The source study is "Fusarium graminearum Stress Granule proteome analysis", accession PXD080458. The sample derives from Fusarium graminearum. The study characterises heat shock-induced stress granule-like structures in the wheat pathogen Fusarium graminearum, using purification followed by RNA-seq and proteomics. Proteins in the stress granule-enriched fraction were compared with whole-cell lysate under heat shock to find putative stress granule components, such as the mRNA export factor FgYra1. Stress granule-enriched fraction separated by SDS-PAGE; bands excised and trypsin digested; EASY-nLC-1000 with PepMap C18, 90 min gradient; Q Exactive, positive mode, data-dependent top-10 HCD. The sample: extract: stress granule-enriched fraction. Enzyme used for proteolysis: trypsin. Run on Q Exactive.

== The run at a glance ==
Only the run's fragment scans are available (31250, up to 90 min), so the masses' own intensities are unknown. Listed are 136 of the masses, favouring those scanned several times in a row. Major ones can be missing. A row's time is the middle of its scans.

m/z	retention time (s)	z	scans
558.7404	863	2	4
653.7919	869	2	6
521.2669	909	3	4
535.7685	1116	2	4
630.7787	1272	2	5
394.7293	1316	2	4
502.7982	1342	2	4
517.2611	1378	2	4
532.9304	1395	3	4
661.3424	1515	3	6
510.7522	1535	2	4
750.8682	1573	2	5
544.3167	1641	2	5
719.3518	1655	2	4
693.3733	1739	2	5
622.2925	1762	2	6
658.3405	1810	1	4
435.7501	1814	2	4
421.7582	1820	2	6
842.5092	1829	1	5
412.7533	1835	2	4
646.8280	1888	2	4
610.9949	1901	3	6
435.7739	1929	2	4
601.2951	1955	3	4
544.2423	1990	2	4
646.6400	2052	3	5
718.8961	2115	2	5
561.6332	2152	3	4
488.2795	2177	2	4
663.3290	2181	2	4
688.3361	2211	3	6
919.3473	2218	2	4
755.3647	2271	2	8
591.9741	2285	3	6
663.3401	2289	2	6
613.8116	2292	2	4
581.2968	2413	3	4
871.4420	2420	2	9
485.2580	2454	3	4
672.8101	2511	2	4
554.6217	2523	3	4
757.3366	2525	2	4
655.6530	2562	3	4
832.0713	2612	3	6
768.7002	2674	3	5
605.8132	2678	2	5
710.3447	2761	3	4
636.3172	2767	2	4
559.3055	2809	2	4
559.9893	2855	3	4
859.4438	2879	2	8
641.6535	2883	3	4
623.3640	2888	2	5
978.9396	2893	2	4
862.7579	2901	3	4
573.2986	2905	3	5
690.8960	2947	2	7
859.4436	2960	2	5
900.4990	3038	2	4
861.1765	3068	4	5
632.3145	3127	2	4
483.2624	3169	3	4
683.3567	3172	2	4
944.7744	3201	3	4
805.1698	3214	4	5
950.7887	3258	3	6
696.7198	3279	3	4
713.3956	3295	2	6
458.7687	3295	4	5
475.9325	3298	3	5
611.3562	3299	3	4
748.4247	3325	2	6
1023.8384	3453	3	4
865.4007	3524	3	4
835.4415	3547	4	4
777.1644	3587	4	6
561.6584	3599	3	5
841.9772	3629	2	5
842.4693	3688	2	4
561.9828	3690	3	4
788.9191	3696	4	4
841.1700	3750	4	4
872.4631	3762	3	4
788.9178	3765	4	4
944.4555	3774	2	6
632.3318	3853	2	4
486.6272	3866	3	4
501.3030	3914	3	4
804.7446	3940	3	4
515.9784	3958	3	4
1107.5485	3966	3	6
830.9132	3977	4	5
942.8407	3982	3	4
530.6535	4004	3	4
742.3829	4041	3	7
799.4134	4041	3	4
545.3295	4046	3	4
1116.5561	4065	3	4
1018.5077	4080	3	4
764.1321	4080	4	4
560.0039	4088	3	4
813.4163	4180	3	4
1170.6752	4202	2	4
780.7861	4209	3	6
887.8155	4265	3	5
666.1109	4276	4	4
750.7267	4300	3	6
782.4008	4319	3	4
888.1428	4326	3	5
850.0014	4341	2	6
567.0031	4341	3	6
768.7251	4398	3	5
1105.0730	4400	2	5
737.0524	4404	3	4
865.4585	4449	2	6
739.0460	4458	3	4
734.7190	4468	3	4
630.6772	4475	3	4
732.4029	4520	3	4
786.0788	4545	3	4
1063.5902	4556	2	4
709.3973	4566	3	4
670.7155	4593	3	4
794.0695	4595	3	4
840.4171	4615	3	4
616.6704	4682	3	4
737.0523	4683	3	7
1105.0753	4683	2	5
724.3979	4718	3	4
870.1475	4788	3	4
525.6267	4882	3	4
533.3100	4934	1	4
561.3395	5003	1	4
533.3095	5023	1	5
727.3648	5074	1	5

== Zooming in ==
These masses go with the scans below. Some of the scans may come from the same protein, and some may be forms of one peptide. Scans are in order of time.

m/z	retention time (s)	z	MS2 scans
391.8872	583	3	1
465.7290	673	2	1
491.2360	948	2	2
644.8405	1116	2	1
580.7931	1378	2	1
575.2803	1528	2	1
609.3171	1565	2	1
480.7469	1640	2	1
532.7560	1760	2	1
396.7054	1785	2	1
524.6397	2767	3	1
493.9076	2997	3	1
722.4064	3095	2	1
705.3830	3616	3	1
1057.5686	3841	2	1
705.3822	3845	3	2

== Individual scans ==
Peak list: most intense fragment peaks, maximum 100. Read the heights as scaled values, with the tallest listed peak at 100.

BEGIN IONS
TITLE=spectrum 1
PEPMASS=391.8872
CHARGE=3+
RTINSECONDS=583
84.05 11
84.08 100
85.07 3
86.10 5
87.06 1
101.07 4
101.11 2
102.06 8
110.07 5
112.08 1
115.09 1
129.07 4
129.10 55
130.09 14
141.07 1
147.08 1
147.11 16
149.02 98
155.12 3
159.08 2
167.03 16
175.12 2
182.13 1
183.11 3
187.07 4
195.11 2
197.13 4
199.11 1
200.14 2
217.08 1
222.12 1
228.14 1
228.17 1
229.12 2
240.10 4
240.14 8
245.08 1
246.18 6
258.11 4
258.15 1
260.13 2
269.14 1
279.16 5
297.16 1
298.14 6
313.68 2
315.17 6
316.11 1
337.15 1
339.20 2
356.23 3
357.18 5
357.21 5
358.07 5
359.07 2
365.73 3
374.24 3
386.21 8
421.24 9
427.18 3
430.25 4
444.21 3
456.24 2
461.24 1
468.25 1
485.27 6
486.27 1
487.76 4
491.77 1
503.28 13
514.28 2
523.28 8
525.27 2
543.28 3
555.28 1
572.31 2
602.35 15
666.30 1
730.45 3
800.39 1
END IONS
Peptide matches:
#1 KADEKVEQVK | 99%
Identified fragments: immonium E-H2O at 84.05 | immonium K-NH3 at 84.08 | immonium Q at 101.07 | a(1) at 101.11 | immonium E at 102.06 | y(1)-H2O at 129.10 | y(1)-NH3 at 130.09 | y(1) at 147.11 | b(2)-H2O at 182.13 | b(2)-NH3 at 183.11 | b(2) at 200.14 | y(2)-H2O at 228.17 | y(2) at 246.18 | b(3)-H2O at 297.16 | b(3)-NH3 at 298.14 | b(3) at 315.17 | internal ADE at 316.11 | y(3)-H2O at 356.23 | internal VEQ at 357.18 | y(3)-NH3 at 357.21 | y(6)++ at 365.73 | y(3) at 374.24 | prec-NH3+++ at 386.21 | y(7)-H2O++ at 421.24 | b(4)-NH3 at 427.18 | y(7)++ at 430.25 | b(4) at 444.21 | y(4)-H2O at 485.27 | y(8)++ at 487.76 | y(4) at 503.28 | b(9)++ at 514.28 | y(9)++ at 523.28 | b(5)-NH3 at 555.28 | b(5) at 572.31 | y(5) at 602.35 | y(6) at 730.45

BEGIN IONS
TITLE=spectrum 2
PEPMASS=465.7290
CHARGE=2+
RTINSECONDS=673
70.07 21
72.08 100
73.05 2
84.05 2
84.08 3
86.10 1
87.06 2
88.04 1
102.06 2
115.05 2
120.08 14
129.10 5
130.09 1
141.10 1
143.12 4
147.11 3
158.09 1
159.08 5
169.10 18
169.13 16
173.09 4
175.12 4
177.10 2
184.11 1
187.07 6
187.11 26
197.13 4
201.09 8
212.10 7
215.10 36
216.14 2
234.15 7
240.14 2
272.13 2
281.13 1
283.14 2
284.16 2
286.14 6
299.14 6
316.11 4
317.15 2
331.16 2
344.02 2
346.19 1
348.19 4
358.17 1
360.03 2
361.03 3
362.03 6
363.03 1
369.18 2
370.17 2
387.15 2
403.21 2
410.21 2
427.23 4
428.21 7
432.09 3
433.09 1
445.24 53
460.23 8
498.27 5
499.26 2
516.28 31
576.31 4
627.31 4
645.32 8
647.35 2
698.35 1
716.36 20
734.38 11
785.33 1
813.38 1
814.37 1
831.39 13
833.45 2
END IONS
Peptide matches:
#1 VDAEAPNSK | 99%
Identified fragments: immonium P at 70.07 | immonium V at 72.08 | immonium E-H2O at 84.05 | immonium K-NH3 at 84.08 | immonium N at 87.06 | immonium D at 88.04 | immonium E at 102.06 | y(1)-H2O at 129.10 | y(1)-NH3 at 130.09 | internal AP-CO at 141.10 | y(1) at 147.11 | internal DA-CO at 159.08 | internal AP at 169.10 | internal AE-CO at 173.09 | internal PN-CO at 184.11 | internal DA at 187.07 | a(2) at 187.11 | internal AE at 201.09 | internal PN at 212.10 | b(2) at 215.10 | y(2)-H2O at 216.14 | y(2) at 234.15 | internal AEA at 272.13 | internal PNS-H2O at 281.13 | internal APN at 283.14 | b(3) at 286.14 | internal PNS at 299.14 | internal DAE at 316.11 | y(3)-NH3 at 331.16 | y(3) at 348.19 | internal AEAP at 369.18 | internal APNS at 370.17 | internal DAEA at 387.15 | y(4)-H2O at 427.23 | y(4)-NH3 at 428.21 | y(4) at 445.24 | y(5)-H2O at 498.27 | y(5)-NH3 at 499.26 | y(5) at 516.28 | y(6)-H2O at 627.31 | y(6) at 645.32 | y(7)-H2O at 698.35 | y(7) at 716.36 | y(8)-H2O at 813.38 | y(8) at 831.39

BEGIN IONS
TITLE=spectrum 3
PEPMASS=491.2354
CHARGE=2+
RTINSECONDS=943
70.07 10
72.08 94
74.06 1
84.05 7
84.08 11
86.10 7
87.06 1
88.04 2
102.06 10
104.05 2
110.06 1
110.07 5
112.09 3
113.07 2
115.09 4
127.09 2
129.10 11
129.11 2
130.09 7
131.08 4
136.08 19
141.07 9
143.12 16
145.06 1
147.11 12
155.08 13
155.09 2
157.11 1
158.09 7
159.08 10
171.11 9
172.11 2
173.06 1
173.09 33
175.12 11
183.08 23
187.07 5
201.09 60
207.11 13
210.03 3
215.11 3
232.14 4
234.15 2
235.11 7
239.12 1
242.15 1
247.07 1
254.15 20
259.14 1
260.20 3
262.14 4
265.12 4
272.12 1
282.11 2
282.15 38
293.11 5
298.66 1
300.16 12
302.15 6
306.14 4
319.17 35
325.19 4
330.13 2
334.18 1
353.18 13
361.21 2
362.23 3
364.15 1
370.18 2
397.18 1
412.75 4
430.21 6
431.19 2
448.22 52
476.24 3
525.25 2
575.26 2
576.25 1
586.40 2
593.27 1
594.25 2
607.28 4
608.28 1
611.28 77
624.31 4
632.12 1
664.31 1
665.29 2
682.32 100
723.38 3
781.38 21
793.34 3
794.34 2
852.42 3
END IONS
Peptide matches:
#1 EAVAYESGR | 99%
Identified fragments: immonium V at 72.08 | immonium E-H2O at 84.05 | a(1) at 102.06 | immonium R-NH3 at 112.09 | immonium R at 129.11 | immonium Y at 136.08 | internal AV-CO at 143.12 | internal SG at 145.06 | y(1)-H2O at 157.11 | y(1)-NH3 at 158.09 | internal AV at 171.11 | a(2) at 173.09 | y(1) at 175.12 | b(2)-H2O at 183.08 | b(2) at 201.09 | internal AY-CO at 207.11 | y(2)-NH3 at 215.11 | y(2) at 232.14 | internal AY at 235.11 | internal AVA at 242.15 | internal YE-CO at 265.12 | b(3)-H2O at 282.15 | internal YE at 293.11 | b(3) at 300.16 | y(3)-NH3 at 302.15 | y(5)++ at 306.14 | y(3) at 319.17 | b(4)-H2O at 353.18 | y(4)-H2O at 430.21 | y(4)-NH3 at 431.19 | y(4) at 448.22 | y(5)-H2O at 593.27 | y(5)-NH3 at 594.25 | y(5) at 611.28 | y(6)-H2O at 664.31 | y(6)-NH3 at 665.29 | y(6) at 682.32 | y(7) at 781.38 | y(8) at 852.42
Probable second peptide in the scan: SATHQVVLK/2 at m/z 491.79, with y(1) at 147.11 | b(2) at 159.08 | y(2) at 260.20 | b(4) at 397.18 | b(5) at 525.25 | y(5) at 586.40 | b(6) at 624.31 | b(7) at 723.38

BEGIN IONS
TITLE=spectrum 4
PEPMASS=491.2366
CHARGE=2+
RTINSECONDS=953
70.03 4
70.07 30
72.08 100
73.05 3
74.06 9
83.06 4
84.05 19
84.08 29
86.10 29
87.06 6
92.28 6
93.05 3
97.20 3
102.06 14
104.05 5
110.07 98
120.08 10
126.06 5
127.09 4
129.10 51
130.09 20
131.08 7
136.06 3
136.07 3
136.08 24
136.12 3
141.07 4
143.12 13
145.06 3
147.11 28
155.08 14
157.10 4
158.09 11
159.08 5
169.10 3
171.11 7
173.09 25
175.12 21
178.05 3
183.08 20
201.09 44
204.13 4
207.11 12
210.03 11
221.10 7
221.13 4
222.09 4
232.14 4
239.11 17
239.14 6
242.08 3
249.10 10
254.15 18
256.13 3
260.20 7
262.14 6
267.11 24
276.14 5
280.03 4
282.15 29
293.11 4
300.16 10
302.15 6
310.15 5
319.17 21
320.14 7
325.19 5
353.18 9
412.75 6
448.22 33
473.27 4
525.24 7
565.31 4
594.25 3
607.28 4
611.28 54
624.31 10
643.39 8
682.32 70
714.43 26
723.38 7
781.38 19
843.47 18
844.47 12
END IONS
Same precursor as scan 3 and at about the same time. Recurring here: scan 3's b(3), y(1), y(2), y(3), y(4), y(5), y(6) and y(7).
Peptide matches:
#1 EAVAYESGR | 99%
Identified fragments: immonium V at 72.08 | immonium E-H2O at 84.05 | a(1) at 102.06 | immonium Y at 136.08 | internal AV-CO at 143.12 | internal SG at 145.06 | y(1)-NH3 at 158.09 | internal AV at 171.11 | a(2) at 173.09 | y(1) at 175.12 | b(2)-H2O at 183.08 | b(2) at 201.09 | y(2) at 232.14 | b(3)-H2O at 282.15 | internal YE at 293.11 | b(3) at 300.16 | y(3)-NH3 at 302.15 | y(3) at 319.17 | b(4)-H2O at 353.18 | y(4) at 448.22 | y(5)-NH3 at 594.25 | y(5) at 611.28 | y(6) at 682.32 | y(7) at 781.38

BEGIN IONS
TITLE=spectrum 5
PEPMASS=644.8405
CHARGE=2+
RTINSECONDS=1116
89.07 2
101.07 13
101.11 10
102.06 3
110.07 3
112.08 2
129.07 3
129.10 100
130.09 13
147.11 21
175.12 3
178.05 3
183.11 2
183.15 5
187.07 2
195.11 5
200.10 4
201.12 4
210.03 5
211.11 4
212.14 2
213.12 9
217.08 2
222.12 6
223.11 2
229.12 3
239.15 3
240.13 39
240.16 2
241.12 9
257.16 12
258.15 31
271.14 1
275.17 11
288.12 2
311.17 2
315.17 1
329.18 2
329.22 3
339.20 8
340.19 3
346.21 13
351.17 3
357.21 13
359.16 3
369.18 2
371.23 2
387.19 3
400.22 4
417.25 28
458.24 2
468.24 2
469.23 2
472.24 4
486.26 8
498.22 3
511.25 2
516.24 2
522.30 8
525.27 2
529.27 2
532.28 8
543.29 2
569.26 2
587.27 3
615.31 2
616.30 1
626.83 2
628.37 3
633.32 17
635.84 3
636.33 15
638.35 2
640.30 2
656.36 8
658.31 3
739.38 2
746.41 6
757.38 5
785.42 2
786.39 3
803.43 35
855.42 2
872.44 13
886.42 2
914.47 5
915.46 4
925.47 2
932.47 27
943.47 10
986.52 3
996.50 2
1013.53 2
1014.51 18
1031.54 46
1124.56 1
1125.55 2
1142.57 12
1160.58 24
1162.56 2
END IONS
Peptide matches:
#1 KEVEGLTDAAQK | 99%
Identified fragments: immonium Q at 101.07 | a(1) at 101.11 | immonium E at 102.06 | y(1)-H2O at 129.10 | y(1)-NH3 at 130.09 | y(1) at 147.11 | internal EG at 187.07 | internal AQ at 200.10 | internal EV-CO at 201.12 | internal EV-H2O at 211.11 | internal TD at 217.08 | internal EV at 229.12 | b(2)-H2O at 240.13 | b(2)-NH3 at 241.12 | y(2)-H2O at 257.16 | b(2) at 258.15 | internal AAQ at 271.14 | y(2) at 275.17 | internal TDA at 288.12 | y(3)-NH3 at 329.18 | a(3) at 329.22 | b(3)-H2O at 339.20 | b(3)-NH3 at 340.19 | y(3) at 346.21 | b(3) at 357.21 | internal TDAA at 359.16 | internal GLTD at 387.19 | y(4)-NH3 at 400.22 | y(4) at 417.25 | b(4)-H2O at 468.24 | b(4)-NH3 at 469.23 | b(9)++ at 472.24 | b(4) at 486.26 | b(5)-H2O at 525.27 | y(5) at 532.28 | y(6)-H2O at 615.31 | y(6)-NH3 at 616.30 | a(6) at 628.37 | y(6) at 633.32 | prec-H2O++ at 635.84 | prec-NH3++ at 636.33 | b(6)-H2O at 638.35 | b(6) at 656.36 | y(7) at 746.41 | y(8)-H2O at 785.42 | y(8) at 803.43 | b(8)-NH3 at 855.42 | b(8) at 872.44 | y(9)-H2O at 914.47 | b(9)-H2O at 925.47 | y(9) at 932.47 | b(9) at 943.47 | a(10) at 986.52 | b(10)-H2O at 996.50 | y(10)-H2O at 1013.53 | b(10) at 1014.51 | y(10) at 1031.54 | b(11)-H2O at 1124.56 | b(11)-NH3 at 1125.55 | b(11) at 1142.57 | y(11) at 1160.58

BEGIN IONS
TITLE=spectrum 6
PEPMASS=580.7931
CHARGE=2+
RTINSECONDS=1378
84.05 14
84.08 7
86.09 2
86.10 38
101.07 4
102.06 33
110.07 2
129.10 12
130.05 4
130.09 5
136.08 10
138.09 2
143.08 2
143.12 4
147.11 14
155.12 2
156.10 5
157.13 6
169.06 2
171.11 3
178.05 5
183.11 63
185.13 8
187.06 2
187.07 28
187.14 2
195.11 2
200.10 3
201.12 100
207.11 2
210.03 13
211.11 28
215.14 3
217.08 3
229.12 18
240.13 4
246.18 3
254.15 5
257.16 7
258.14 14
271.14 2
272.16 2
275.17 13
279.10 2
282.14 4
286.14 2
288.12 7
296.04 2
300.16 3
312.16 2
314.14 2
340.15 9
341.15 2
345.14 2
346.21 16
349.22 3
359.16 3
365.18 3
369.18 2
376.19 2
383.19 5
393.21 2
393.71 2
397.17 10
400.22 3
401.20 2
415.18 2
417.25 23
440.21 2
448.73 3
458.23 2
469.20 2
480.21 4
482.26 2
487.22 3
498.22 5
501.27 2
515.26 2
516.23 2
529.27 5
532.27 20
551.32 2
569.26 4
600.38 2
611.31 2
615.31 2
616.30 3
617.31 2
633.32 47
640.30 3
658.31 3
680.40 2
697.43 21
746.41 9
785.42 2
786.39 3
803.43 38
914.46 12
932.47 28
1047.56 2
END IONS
Relative to scan 5, the neutral mass is about 128.09 Da lighter. The peaks in common include that scan's y(2), y(3), y(4), y(5), y(6), y(7), y(8) and y(9). Moved by the same mass: scan 5's b(3) to 229.12 (b(2) here).
Peptide matches:
#1 EVEGLTDAAQK | 99%
Identified fragments: immonium E-H2O at 84.05 | immonium K-NH3 at 84.08 | immonium L/I at 86.10 | immonium Q at 101.07 | a(1) at 102.06 | y(1)-H2O at 129.10 | y(1)-NH3 at 130.09 | internal AA at 143.08 | internal GL-CO at 143.12 | y(1) at 147.11 | internal EG-H2O at 169.06 | internal GL at 171.11 | internal EG at 187.07 | internal LT-CO at 187.14 | internal AQ at 200.10 | a(2) at 201.12 | b(2)-H2O at 211.11 | internal LT at 215.14 | internal TD at 217.08 | b(2) at 229.12 | internal GLT-H2O at 254.15 | y(2)-H2O at 257.16 | y(2)-NH3 at 258.14 | internal AAQ at 271.14 | internal GLT at 272.16 | y(2) at 275.17 | internal EGL-H2O at 282.14 | internal VEG at 286.14 | internal TDA at 288.12 | internal EGL at 300.16 | b(3)-H2O at 340.15 | y(3) at 346.21 | internal TDAA at 359.16 | y(8)-H2O++ at 393.21 | b(4)-H2O at 397.17 | y(4)-NH3 at 400.22 | internal EGLT at 401.20 | b(4) at 415.18 | y(4) at 417.25 | y(9)-NH3++ at 458.23 | y(5) at 532.27 | b(6)-H2O at 611.31 | y(6)-H2O at 615.31 | y(6)-NH3 at 616.30 | y(6) at 633.32 | y(7) at 746.41 | y(8)-H2O at 785.42 | y(8) at 803.43 | y(9)-H2O at 914.46 | y(9) at 932.47

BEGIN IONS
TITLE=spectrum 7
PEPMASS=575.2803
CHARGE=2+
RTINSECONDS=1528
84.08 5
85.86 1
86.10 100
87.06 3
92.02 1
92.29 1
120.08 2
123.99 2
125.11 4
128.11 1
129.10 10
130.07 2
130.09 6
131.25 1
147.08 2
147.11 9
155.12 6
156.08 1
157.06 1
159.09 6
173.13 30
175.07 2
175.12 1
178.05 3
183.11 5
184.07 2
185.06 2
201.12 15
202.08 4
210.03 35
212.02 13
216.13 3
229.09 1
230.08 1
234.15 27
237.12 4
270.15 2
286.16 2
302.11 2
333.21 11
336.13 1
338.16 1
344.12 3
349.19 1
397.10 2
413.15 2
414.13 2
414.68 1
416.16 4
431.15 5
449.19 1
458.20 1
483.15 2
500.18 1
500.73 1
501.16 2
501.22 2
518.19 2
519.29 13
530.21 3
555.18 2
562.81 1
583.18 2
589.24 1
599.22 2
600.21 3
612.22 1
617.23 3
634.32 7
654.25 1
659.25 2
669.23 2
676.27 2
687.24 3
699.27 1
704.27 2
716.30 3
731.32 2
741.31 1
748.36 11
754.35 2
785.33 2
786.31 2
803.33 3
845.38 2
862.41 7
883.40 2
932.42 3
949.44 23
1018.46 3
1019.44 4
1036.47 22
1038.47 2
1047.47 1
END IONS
Peptide matches:
#1 LSSNNDWVSK | 99%
Identified fragments: immonium K-NH3 at 84.08 | immonium L/I at 86.10 | immonium N at 87.06 | y(1)-H2O at 129.10 | y(1)-NH3 at 130.09 | internal SS-CO at 147.08 | y(1) at 147.11 | internal SS-H2O at 157.06 | immonium W at 159.09 | a(2) at 173.13 | internal SS at 175.07 | b(2)-H2O at 183.11 | internal SN-H2O at 184.07 | b(2) at 201.12 | internal SN at 202.08 | y(2)-H2O at 216.13 | internal NN at 229.09 | internal ND at 230.08 | y(2) at 234.15 | b(3)-H2O at 270.15 | internal WV at 286.16 | internal DW at 302.11 | y(3) at 333.21 | internal NND at 344.12 | internal NDW at 416.16 | internal SNND at 431.15 | y(4) at 519.29 | y(5) at 634.32 | y(6) at 748.36 | y(7)-NH3 at 845.38 | y(7) at 862.41 | y(8)-NH3 at 932.42 | y(8) at 949.44 | y(9)-H2O at 1018.46 | y(9)-NH3 at 1019.44 | y(9) at 1036.47

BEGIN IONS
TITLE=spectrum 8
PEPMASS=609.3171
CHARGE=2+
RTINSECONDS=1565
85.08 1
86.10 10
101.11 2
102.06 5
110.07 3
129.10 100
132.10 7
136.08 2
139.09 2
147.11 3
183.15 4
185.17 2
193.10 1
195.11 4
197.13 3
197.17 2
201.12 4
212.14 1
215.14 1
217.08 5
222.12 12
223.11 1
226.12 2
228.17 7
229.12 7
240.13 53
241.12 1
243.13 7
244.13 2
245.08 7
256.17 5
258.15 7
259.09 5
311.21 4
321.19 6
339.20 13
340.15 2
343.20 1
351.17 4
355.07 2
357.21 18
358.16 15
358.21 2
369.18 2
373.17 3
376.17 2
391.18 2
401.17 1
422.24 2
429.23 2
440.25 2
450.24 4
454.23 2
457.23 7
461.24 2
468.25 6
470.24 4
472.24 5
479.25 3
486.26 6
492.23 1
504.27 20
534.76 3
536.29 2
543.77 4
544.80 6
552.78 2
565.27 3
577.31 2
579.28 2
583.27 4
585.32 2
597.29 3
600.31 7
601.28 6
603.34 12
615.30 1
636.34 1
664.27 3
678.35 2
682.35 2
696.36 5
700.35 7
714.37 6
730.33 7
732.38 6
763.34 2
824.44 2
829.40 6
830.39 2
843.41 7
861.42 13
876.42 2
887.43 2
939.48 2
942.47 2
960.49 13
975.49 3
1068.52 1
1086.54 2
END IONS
Peptide matches:
#1 EKVEEVKDEL | 99%
Identified fragments: immonium L/I at 86.10 | immonium K at 101.11 | a(1) at 102.06 | y(1) at 132.10 | internal VE-CO at 201.12 | internal DE-CO at 217.08 | internal KV at 228.17 | internal VE at 229.12 | b(2)-H2O at 240.13 | b(2)-NH3 at 241.12 | y(2)-H2O at 243.13 | internal KD at 244.13 | internal DE at 245.08 | b(2) at 258.15 | internal EE at 259.09 | b(3)-H2O at 339.20 | internal VKD at 343.20 | b(3) at 357.21 | y(3)-H2O at 358.16 | internal KDE at 373.17 | y(3) at 376.17 | internal VEEV at 457.23 | b(4)-H2O at 468.25 | b(8)-H2O++ at 470.24 | y(8)-NH3++ at 472.24 | b(8)++ at 479.25 | b(4) at 486.26 | y(4) at 504.27 | b(9)-H2O++ at 534.76 | y(9)-NH3++ at 536.29 | b(9)++ at 543.77 | y(9)++ at 544.80 | y(5)-H2O at 585.32 | b(5)-H2O at 597.29 | prec-H2O++ at 600.31 | y(5) at 603.34 | b(5) at 615.30 | b(6)-H2O at 696.36 | b(6) at 714.37 | y(6) at 732.38 | y(7)-H2O at 843.41 | y(7) at 861.42 | b(8)-H2O at 939.48 | y(8) at 960.49 | b(9)-H2O at 1068.52 | b(9) at 1086.54

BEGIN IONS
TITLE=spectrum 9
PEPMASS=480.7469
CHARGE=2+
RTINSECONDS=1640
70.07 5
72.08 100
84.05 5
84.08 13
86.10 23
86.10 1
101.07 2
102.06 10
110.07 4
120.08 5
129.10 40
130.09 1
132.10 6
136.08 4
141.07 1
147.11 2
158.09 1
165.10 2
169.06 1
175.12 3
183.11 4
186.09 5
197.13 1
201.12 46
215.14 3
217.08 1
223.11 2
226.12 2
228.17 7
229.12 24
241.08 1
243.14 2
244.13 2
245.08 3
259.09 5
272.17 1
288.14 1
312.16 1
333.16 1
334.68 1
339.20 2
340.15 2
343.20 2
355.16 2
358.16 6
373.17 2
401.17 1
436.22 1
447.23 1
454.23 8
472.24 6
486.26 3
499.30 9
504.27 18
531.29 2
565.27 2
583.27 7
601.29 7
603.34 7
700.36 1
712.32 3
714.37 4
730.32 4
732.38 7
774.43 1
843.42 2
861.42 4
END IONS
Against scan 8, this peptide measures about 257.14 Da lighter. Recurring here: scan 8's y(1), y(4), y(5), y(6) and y(7). Shifted by that mass: scan 8's b(4) to 229.12 (b(2) here), b(5) to 358.16 (b(3) here).
Peptide matches:
#1 VEEVKDEL | 99%
Identified fragments: immonium V at 72.08 | immonium E-H2O at 84.05 | immonium K-NH3 at 84.08 | immonium L/I at 86.10 | immonium E at 102.06 | y(1) at 132.10 | a(2) at 201.12 | internal DE-CO at 217.08 | internal VK at 228.17 | b(2) at 229.12 | internal EE-H2O at 241.08 | y(2)-H2O at 243.14 | internal KD at 244.13 | internal DE at 245.08 | internal EE at 259.09 | b(3)-H2O at 340.15 | internal VKD at 343.20 | internal KDE-H2O at 355.16 | b(3) at 358.16 | internal KDE at 373.17 | internal EVKD at 472.24 | y(4)-H2O at 486.26 | y(4) at 504.27 | y(5) at 603.34 | b(6) at 700.36 | y(6)-H2O at 714.37 | y(6) at 732.38 | y(7)-H2O at 843.42 | y(7) at 861.42

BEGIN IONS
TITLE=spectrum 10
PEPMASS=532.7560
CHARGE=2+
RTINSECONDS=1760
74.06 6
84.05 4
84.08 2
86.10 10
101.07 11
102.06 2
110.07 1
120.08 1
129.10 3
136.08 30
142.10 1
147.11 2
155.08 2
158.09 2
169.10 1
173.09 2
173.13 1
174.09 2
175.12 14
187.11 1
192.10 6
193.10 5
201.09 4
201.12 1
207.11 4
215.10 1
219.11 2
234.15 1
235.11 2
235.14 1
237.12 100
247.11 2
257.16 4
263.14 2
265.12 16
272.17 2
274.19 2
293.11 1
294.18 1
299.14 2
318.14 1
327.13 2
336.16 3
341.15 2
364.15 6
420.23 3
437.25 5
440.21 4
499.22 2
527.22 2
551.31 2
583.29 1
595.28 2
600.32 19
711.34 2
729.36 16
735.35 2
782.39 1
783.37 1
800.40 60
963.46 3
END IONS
Peptide matches:
#1 TYAEYYVR | 99%
Identified fragments: a(1) at 74.06 | immonium E-H2O at 84.05 | immonium E at 102.06 | immonium Y at 136.08 | y(1)-NH3 at 158.09 | internal AE-CO at 173.09 | y(1) at 175.12 | internal AE at 201.09 | internal YA-CO at 207.11 | internal YA at 235.11 | internal YV-CO at 235.14 | a(2) at 237.12 | b(2)-H2O at 247.11 | y(2)-NH3 at 257.16 | internal YV at 263.14 | b(2) at 265.12 | y(2) at 274.19 | internal EY at 293.11 | internal YY-CO at 299.14 | b(3)-H2O at 318.14 | internal YY at 327.13 | b(3) at 336.16 | internal YAE at 364.15 | y(3)-NH3 at 420.23 | y(3) at 437.25 | internal YAEY at 527.22 | y(4)-NH3 at 583.29 | y(4) at 600.32 | y(5)-H2O at 711.34 | y(5) at 729.36 | y(6)-H2O at 782.39 | y(6)-NH3 at 783.37 | y(6) at 800.40 | y(7) at 963.46

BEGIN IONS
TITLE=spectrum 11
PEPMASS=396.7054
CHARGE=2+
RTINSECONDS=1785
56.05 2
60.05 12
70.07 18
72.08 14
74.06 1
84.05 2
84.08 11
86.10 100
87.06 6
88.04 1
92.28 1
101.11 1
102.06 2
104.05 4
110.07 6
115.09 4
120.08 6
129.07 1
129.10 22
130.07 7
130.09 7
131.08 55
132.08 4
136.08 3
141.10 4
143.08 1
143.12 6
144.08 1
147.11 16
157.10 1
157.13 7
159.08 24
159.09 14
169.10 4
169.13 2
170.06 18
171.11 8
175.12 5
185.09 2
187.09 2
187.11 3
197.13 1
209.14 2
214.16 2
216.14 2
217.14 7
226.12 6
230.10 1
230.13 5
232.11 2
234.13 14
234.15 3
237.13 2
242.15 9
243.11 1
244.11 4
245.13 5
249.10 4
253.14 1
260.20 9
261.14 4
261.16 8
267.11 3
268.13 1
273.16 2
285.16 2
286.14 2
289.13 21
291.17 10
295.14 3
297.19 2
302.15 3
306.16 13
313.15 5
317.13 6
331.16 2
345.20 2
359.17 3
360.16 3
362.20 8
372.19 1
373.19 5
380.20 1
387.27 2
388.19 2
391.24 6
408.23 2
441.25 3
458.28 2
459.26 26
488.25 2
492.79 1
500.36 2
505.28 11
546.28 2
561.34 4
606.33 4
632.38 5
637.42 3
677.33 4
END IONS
Peptide matches:
#1 WFPAGSK | 99%
Identified fragments: immonium S at 60.05 | immonium P at 70.07 | immonium K-NH3 at 84.08 | immonium K at 101.11 | immonium F at 120.08 | y(1)-H2O at 129.10 | y(1)-NH3 at 130.09 | y(1) at 147.11 | immonium W at 159.09 | y(2)-H2O at 216.14 | internal PAG at 226.12 | y(5)++ at 230.13 | y(2) at 234.15 | y(3)-H2O at 273.16 | y(3) at 291.17 | a(2) at 306.16 | internal PAGS at 313.15 | y(4) at 362.20 | internal FPAG at 373.19 | prec-NH3++ at 388.19 | y(5)-H2O at 441.25 | y(5) at 459.26 | y(6) at 606.33

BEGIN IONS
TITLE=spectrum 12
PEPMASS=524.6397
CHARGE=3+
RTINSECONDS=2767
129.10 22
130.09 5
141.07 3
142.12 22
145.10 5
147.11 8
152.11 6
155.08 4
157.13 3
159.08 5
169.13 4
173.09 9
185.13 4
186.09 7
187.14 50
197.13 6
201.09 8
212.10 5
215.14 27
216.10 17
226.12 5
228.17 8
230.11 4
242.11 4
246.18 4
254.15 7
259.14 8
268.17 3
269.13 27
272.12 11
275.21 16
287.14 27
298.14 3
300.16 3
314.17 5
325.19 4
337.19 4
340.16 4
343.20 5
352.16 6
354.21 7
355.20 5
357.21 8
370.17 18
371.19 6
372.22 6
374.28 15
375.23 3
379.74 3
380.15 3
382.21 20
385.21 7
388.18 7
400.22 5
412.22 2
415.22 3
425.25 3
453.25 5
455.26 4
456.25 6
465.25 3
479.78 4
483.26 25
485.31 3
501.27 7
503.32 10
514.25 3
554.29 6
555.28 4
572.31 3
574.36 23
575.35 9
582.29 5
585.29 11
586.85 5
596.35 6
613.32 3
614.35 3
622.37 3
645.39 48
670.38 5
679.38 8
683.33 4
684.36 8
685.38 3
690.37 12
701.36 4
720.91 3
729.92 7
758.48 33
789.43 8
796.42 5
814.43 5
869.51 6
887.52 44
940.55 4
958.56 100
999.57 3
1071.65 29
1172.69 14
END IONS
Peptide matches:
#1 ITGGATIAEIAAEVKK | 99%
Identified fragments: y(1)-H2O at 129.10 | y(1)-NH3 at 130.09 | internal TG-H2O at 141.07 | y(1) at 147.11 | internal IA-CO at 157.13 | internal TG at 159.08 | internal IA at 185.13 | internal GGA at 186.09 | a(2) at 187.14 | b(2)-H2O at 197.13 | internal AE at 201.09 | internal GAT-H2O at 212.10 | b(2) at 215.14 | internal TGG at 216.10 | internal VK at 228.17 | internal GAT at 230.11 | b(3)-H2O at 254.15 | internal AAE at 272.12 | y(2) at 275.21 | internal TGGA at 287.14 | internal AEV at 300.16 | internal IAE at 314.17 | internal GATI at 343.20 | a(5) at 372.22 | y(3) at 374.28 | y(7)++ at 379.74 | b(5)-H2O at 382.21 | internal AEIA at 385.21 | b(5) at 400.22 | internal TIAE at 415.22 | y(9)++ at 479.78 | b(6)-H2O at 483.26 | y(4)-H2O at 485.31 | b(6) at 501.27 | y(4) at 503.32 | y(5) at 574.36 | y(11)++ at 586.85 | b(7)-H2O at 596.35 | b(7) at 614.35 | y(12)++ at 622.37 | y(6) at 645.39 | y(14)-H2O++ at 670.38 | y(14)++ at 679.38 | y(15)-H2O++ at 720.91 | y(15)++ at 729.92 | y(7) at 758.48 | b(9)-H2O at 796.42 | b(9) at 814.43 | y(8)-H2O at 869.51 | y(8) at 887.52 | y(9)-H2O at 940.55 | y(9) at 958.56 | y(10) at 1071.65 | y(11) at 1172.69
Probable second peptide in the scan: ATALSEPLVDTVEVK/3 at m/z 524.62, with b(2) at 173.09 | y(2) at 246.18 | b(4) at 357.21 | y(3) at 375.23 | y(6) at 690.37 | y(7) at 789.43

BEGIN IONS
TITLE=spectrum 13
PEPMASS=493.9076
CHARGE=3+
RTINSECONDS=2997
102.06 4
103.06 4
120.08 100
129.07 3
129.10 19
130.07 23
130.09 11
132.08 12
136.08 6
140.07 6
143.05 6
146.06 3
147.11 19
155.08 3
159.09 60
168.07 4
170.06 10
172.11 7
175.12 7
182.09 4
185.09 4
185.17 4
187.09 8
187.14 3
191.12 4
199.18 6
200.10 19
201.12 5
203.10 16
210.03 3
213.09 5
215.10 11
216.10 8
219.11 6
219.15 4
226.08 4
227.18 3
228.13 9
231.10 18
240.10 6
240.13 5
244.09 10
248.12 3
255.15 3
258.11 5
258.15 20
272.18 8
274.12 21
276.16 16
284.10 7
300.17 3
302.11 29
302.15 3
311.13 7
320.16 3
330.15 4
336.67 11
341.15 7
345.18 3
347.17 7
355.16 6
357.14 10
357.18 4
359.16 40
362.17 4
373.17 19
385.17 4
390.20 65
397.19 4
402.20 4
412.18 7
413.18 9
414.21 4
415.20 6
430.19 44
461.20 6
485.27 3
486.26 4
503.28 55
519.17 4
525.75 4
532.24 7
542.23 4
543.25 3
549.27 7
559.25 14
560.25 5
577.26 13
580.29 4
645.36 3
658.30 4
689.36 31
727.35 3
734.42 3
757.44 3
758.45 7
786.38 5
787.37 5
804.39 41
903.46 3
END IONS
Peptide matches:
#1 TEQAFVDWINEK | 99%
Identified fragments: immonium E at 102.06 | immonium F at 120.08 | y(1)-H2O at 129.10 | y(1)-NH3 at 130.09 | y(1) at 147.11 | immonium W at 159.09 | internal QA-CO at 172.11 | internal AF-CO at 191.12 | internal QA at 200.10 | a(2) at 203.10 | b(2)-H2O at 213.09 | internal VD at 215.10 | internal NE-CO at 216.10 | internal AF at 219.11 | internal NE-H2O at 226.08 | internal IN at 228.13 | b(2) at 231.10 | internal EQ-H2O at 240.10 | internal NE at 244.09 | internal EQ at 258.11 | y(2)-H2O at 258.15 | internal WI-CO at 272.18 | internal DW-CO at 274.12 | y(2) at 276.16 | internal WI at 300.17 | internal DW at 302.11 | y(5)-NH3++ at 336.67 | b(3)-H2O at 341.15 | y(5)++ at 345.18 | internal QAF at 347.17 | internal INE at 357.18 | b(3) at 359.16 | internal FVD at 362.17 | y(3)-NH3 at 373.17 | y(3) at 390.20 | a(4) at 402.20 | b(4)-H2O at 412.18 | internal WIN at 414.21 | internal DWI at 415.20 | b(4) at 430.19 | y(4)-H2O at 485.27 | y(4)-NH3 at 486.26 | y(4) at 503.28 | a(5) at 549.27 | b(5)-H2O at 559.25 | b(5) at 577.26 | y(5) at 689.36 | y(6)-H2O at 786.38 | y(6) at 804.39 | y(7) at 903.46

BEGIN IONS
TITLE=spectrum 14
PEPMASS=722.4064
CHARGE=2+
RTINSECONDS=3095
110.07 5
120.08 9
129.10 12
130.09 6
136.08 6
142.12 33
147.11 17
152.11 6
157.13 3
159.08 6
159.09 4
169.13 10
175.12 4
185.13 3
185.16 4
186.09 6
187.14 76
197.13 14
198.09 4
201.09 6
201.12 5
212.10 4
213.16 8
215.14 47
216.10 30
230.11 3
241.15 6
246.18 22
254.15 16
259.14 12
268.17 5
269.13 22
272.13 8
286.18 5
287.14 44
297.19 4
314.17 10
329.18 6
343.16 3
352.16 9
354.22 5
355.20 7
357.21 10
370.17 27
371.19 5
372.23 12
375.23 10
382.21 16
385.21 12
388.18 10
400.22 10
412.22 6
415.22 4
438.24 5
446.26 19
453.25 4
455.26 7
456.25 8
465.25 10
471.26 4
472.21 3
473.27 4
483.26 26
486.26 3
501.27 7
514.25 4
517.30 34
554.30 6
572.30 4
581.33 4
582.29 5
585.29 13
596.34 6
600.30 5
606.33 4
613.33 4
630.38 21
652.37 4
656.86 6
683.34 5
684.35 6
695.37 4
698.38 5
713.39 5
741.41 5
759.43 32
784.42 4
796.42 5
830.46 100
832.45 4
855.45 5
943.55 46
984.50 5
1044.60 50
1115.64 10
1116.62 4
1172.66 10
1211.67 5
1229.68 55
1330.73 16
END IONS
Compared with scan 12, the neutral mass is about 128.10 Da lighter. Shared peaks include that scan's b(2), b(5), b(6) and y(1). Moved by the same mass: scan 12's y(3) to 246.18 (y(2) here), y(4) to 375.23 (y(3) here), y(5) to 446.26 (y(4) here), y(6) to 517.30 (y(5) here), y(7) to 630.38 (y(6) here).
Peptide matches:
#1 ITGGATIAEIAAEVK | 99%
Identified fragments: y(1)-H2O at 129.10 | y(1)-NH3 at 130.09 | y(1) at 147.11 | internal IA-CO at 157.13 | internal TG at 159.08 | internal IA at 185.13 | internal GGA at 186.09 | a(2) at 187.14 | b(2)-H2O at 197.13 | internal TGG-H2O at 198.09 | internal AE at 201.09 | internal GAT-H2O at 212.10 | b(2) at 215.14 | internal TGG at 216.10 | internal GAT at 230.11 | y(2) at 246.18 | b(3)-H2O at 254.15 | internal ATI-H2O at 268.17 | internal AAE at 272.13 | internal ATI at 286.18 | internal TGGA at 287.14 | internal IAE at 314.17 | b(4) at 329.18 | y(3)-H2O at 357.21 | a(5) at 372.23 | y(3) at 375.23 | b(5)-H2O at 382.21 | internal AEIA at 385.21 | b(5) at 400.22 | internal TIAE at 415.22 | y(4) at 446.26 | a(6) at 473.27 | b(6)-H2O at 483.26 | b(6) at 501.27 | y(5) at 517.30 | b(7)-H2O at 596.34 | y(13)-H2O++ at 606.33 | y(6) at 630.38 | y(14)-H2O++ at 656.86 | y(7)-H2O at 741.41 | y(7) at 759.43 | b(9)-H2O at 796.42 | y(8) at 830.46 | y(9) at 943.55 | y(10) at 1044.60 | y(11) at 1115.64 | y(12) at 1172.66 | y(13)-H2O at 1211.67 | y(13) at 1229.68 | y(14) at 1330.73

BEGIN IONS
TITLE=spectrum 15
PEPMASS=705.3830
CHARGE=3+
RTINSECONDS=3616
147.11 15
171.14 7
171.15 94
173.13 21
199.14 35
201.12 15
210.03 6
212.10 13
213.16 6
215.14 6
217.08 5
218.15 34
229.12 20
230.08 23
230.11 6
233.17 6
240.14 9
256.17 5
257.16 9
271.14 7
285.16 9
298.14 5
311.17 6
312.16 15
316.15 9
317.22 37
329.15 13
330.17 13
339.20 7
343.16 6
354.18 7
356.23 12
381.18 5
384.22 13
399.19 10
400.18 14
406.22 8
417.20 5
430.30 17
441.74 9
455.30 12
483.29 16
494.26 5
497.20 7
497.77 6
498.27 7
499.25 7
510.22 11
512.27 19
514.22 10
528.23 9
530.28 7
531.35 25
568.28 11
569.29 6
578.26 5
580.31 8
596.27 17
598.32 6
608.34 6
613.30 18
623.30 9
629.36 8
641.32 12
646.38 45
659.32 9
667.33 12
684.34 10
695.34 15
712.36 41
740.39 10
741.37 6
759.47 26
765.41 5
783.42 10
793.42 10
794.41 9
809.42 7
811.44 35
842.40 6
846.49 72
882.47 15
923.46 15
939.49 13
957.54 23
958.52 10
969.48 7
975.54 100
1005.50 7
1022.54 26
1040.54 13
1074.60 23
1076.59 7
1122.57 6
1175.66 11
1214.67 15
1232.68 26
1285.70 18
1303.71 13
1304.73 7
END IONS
Peptide matches:
#1 VVGGGLDNVAGTVESLDTLVAK | 99%
Identified fragments: y(1) at 147.11 | a(2) at 171.15 | b(2) at 199.14 | y(2)-NH3 at 201.12 | internal AGT-H2O at 212.10 | internal LV at 213.16 | internal TL at 215.14 | internal ES at 217.08 | y(2) at 218.15 | internal LD at 229.12 | internal DN at 230.08 | internal AGT at 230.11 | b(3) at 256.17 | internal VGGG at 271.14 | internal NVA at 285.16 | internal VES-H2O at 298.14 | internal TVE-H2O at 312.16 | internal VES at 316.15 | y(3) at 317.22 | internal DNV at 329.15 | internal TVE at 330.17 | internal LDN at 343.16 | internal GLDN at 400.18 | internal TVES at 417.20 | y(4) at 430.30 | a(6) at 455.30 | b(6) at 483.29 | y(5) at 531.35 | b(7)-H2O at 580.31 | b(7) at 598.32 | y(12)-NH3++ at 608.34 | y(6)-NH3 at 629.36 | y(6) at 646.38 | b(8)-NH3 at 695.34 | b(8) at 712.36 | y(7) at 759.47 | b(9)-H2O at 793.42 | b(9)-NH3 at 794.41 | b(9) at 811.44 | y(8) at 846.49 | b(10) at 882.47 | b(11) at 939.49 | y(9)-H2O at 957.54 | y(9)-NH3 at 958.52 | y(9) at 975.54 | b(12)-H2O at 1022.54 | b(12) at 1040.54 | y(10) at 1074.60 | b(13)-NH3 at 1122.57 | y(11) at 1175.66 | y(12)-H2O at 1214.67 | y(12) at 1232.68 | y(13)-H2O at 1285.70 | y(13) at 1303.71

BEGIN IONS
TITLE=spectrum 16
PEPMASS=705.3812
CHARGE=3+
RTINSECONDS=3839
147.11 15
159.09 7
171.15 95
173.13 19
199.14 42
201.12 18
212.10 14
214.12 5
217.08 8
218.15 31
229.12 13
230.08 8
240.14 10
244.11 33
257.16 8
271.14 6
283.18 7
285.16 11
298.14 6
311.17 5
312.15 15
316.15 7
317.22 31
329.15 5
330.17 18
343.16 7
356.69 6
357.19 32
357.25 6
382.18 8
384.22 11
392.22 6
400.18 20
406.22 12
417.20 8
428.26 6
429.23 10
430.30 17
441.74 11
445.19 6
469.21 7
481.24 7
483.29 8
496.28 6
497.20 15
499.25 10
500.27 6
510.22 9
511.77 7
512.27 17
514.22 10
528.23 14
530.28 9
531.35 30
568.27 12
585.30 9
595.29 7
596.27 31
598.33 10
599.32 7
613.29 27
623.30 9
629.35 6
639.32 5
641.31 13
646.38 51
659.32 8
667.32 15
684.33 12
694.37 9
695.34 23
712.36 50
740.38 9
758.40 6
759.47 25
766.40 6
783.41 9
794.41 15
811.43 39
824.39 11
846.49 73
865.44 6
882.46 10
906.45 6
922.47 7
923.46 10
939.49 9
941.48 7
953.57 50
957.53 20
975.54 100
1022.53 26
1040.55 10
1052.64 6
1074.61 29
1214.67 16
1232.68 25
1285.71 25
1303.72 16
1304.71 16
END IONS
The same precursor as scan 15, but 4 min later. The peaks in common include that scan's y(5), y(6), y(7), y(8), y(9), y(10), y(12) and y(13).
Peptide matches:
#1 VVGGGLDNVAGTVESLDTLVAK | 99%
Identified fragments: y(1) at 147.11 | a(2) at 171.15 | b(2) at 199.14 | y(2)-NH3 at 201.12 | internal NV at 214.12 | internal ES at 217.08 | y(2) at 218.15 | internal LD at 229.12 | internal DN at 230.08 | internal VGGG at 271.14 | internal NVA at 285.16 | internal VES-H2O at 298.14 | internal VES at 316.15 | y(3) at 317.22 | internal DNV at 329.15 | internal TVE at 330.17 | internal LDN at 343.16 | internal GLDN at 400.18 | internal TVES at 417.20 | internal VESL at 429.23 | y(4) at 430.30 | internal ESLD at 445.19 | b(6) at 483.29 | y(5) at 531.35 | y(6)-NH3 at 629.35 | y(6) at 646.38 | b(8)-NH3 at 695.34 | b(8) at 712.36 | y(7) at 759.47 | b(9)-NH3 at 794.41 | b(9) at 811.43 | y(8) at 846.49 | b(10)-NH3 at 865.44 | b(11)-NH3 at 922.47 | b(11) at 939.49 | y(9)-H2O at 957.53 | y(9) at 975.54 | b(12)-H2O at 1022.53 | b(12) at 1040.55 | y(10) at 1074.61 | y(12)-H2O at 1214.67 | y(12) at 1232.68 | y(13)-H2O at 1285.71 | y(13) at 1303.72 | y(13) isotope at 1304.71

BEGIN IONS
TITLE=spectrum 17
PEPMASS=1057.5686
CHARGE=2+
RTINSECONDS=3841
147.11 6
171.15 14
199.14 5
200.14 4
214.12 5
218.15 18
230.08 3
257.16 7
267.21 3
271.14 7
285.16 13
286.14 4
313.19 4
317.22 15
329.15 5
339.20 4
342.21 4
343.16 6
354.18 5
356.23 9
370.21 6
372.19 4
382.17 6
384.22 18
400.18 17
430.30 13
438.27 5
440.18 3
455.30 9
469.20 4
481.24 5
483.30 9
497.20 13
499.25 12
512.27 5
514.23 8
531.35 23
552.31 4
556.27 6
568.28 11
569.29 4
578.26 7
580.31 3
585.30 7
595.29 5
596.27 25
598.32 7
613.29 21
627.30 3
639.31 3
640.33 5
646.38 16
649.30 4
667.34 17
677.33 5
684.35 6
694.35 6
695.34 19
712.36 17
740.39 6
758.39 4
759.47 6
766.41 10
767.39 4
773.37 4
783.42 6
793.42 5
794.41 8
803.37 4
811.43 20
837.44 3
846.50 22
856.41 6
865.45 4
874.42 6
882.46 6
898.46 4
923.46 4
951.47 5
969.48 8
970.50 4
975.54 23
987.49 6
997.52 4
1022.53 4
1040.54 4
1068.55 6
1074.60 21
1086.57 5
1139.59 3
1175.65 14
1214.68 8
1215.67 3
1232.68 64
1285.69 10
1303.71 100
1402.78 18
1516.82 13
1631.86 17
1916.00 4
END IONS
The same neutral mass as scan 16, at another charge and at about the same time. The peaks in common include scan 16's y(5), y(6), y(7), y(8), y(9), y(10), y(12) and y(13).
Peptide matches:
#1 VVGGGLDNVAGTVESLDTLVAK | 99%
Identified fragments: y(1) at 147.11 | a(2) at 171.15 | b(2) at 199.14 | y(2)-H2O at 200.14 | internal NV at 214.12 | y(2) at 218.15 | internal DN at 230.08 | internal VGGG at 271.14 | internal NVA at 285.16 | internal GLD at 286.14 | b(4) at 313.19 | y(3) at 317.22 | internal DNV at 329.15 | a(5) at 342.21 | internal LDN at 343.16 | b(5) at 370.21 | internal GLDN at 400.18 | y(4) at 430.30 | a(6) at 455.30 | b(6) at 483.30 | y(5) at 531.35 | b(7)-H2O at 580.31 | b(7) at 598.32 | y(6) at 646.38 | b(8)-H2O at 694.35 | b(8)-NH3 at 695.34 | b(8) at 712.36 | y(7) at 759.47 | b(9)-H2O at 793.42 | b(9)-NH3 at 794.41 | b(9) at 811.43 | y(8) at 846.50 | b(10)-NH3 at 865.45 | b(10) at 882.46 | y(9) at 975.54 | b(12)-H2O at 1022.53 | b(12) at 1040.54 | y(10) at 1074.60 | b(13) at 1139.59 | y(11) at 1175.65 | y(12)-H2O at 1214.68 | y(12)-NH3 at 1215.67 | y(12) at 1232.68 | y(13)-H2O at 1285.69 | y(13) at 1303.71 | y(14) at 1402.78 | y(15) at 1516.82 | y(16) at 1631.86 | y(20) at 1916.00

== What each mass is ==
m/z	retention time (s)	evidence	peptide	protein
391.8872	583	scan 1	KADEKVEQVK	protein disulfide-isomerase (A0A2H3HTR9)
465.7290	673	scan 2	VDAEAPNSK	protein disulfide-isomerase (A0A2H3HTR9)
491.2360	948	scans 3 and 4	EAVAYESGR	protein disulfide-isomerase (A0A2H3HTR9)
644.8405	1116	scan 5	KEVEGLTDAAQK	protein disulfide-isomerase (A0A2H3HTR9)
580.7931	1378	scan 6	EVEGLTDAAQK	protein disulfide-isomerase (A0A2H3HTR9)
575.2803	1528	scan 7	LSSNNDWVSK	protein disulfide-isomerase (A0A2H3HTR9)
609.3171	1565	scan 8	EKVEEVKDEL	protein disulfide-isomerase (A0A2H3HTR9)
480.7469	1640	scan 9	VEEVKDEL	protein disulfide-isomerase (A0A2H3HTR9)
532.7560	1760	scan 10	TYAEYYVR	protein disulfide-isomerase (A0A2H3HTR9)
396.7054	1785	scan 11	WFPAGSK	protein disulfide-isomerase (A0A2H3HTR9)
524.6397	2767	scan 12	ITGGATIAEIAAEVKK	protein disulfide-isomerase (A0A2H3HTR9)
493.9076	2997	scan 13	TEQAFVDWINEK	protein disulfide-isomerase (A0A2H3HTR9)
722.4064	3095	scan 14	ITGGATIAEIAAEVK	protein disulfide-isomerase (A0A2H3HTR9)
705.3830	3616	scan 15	VVGGGLDNVAGTVESLDTLVAK	protein disulfide-isomerase (A0A2H3HTR9)
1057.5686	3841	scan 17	VVGGGLDNVAGTVESLDTLVAK	protein disulfide-isomerase (A0A2H3HTR9)
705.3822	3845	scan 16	VVGGGLDNVAGTVESLDTLVAK	protein disulfide-isomerase (A0A2H3HTR9)

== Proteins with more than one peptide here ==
- Scans 1, 2, 3, 4, 5, 6, 7, 8, 9, 10, 11, 12, 13, 14, 15, 16 and 17: 14 peptides of protein disulfide-isomerase (FUG_LOCUS122192, A0A2H3HTR9, Gibberella zeae). These scans cover residues 198-206, 222-249, 255-311, 316-325 and 361-380 of its 380 residues.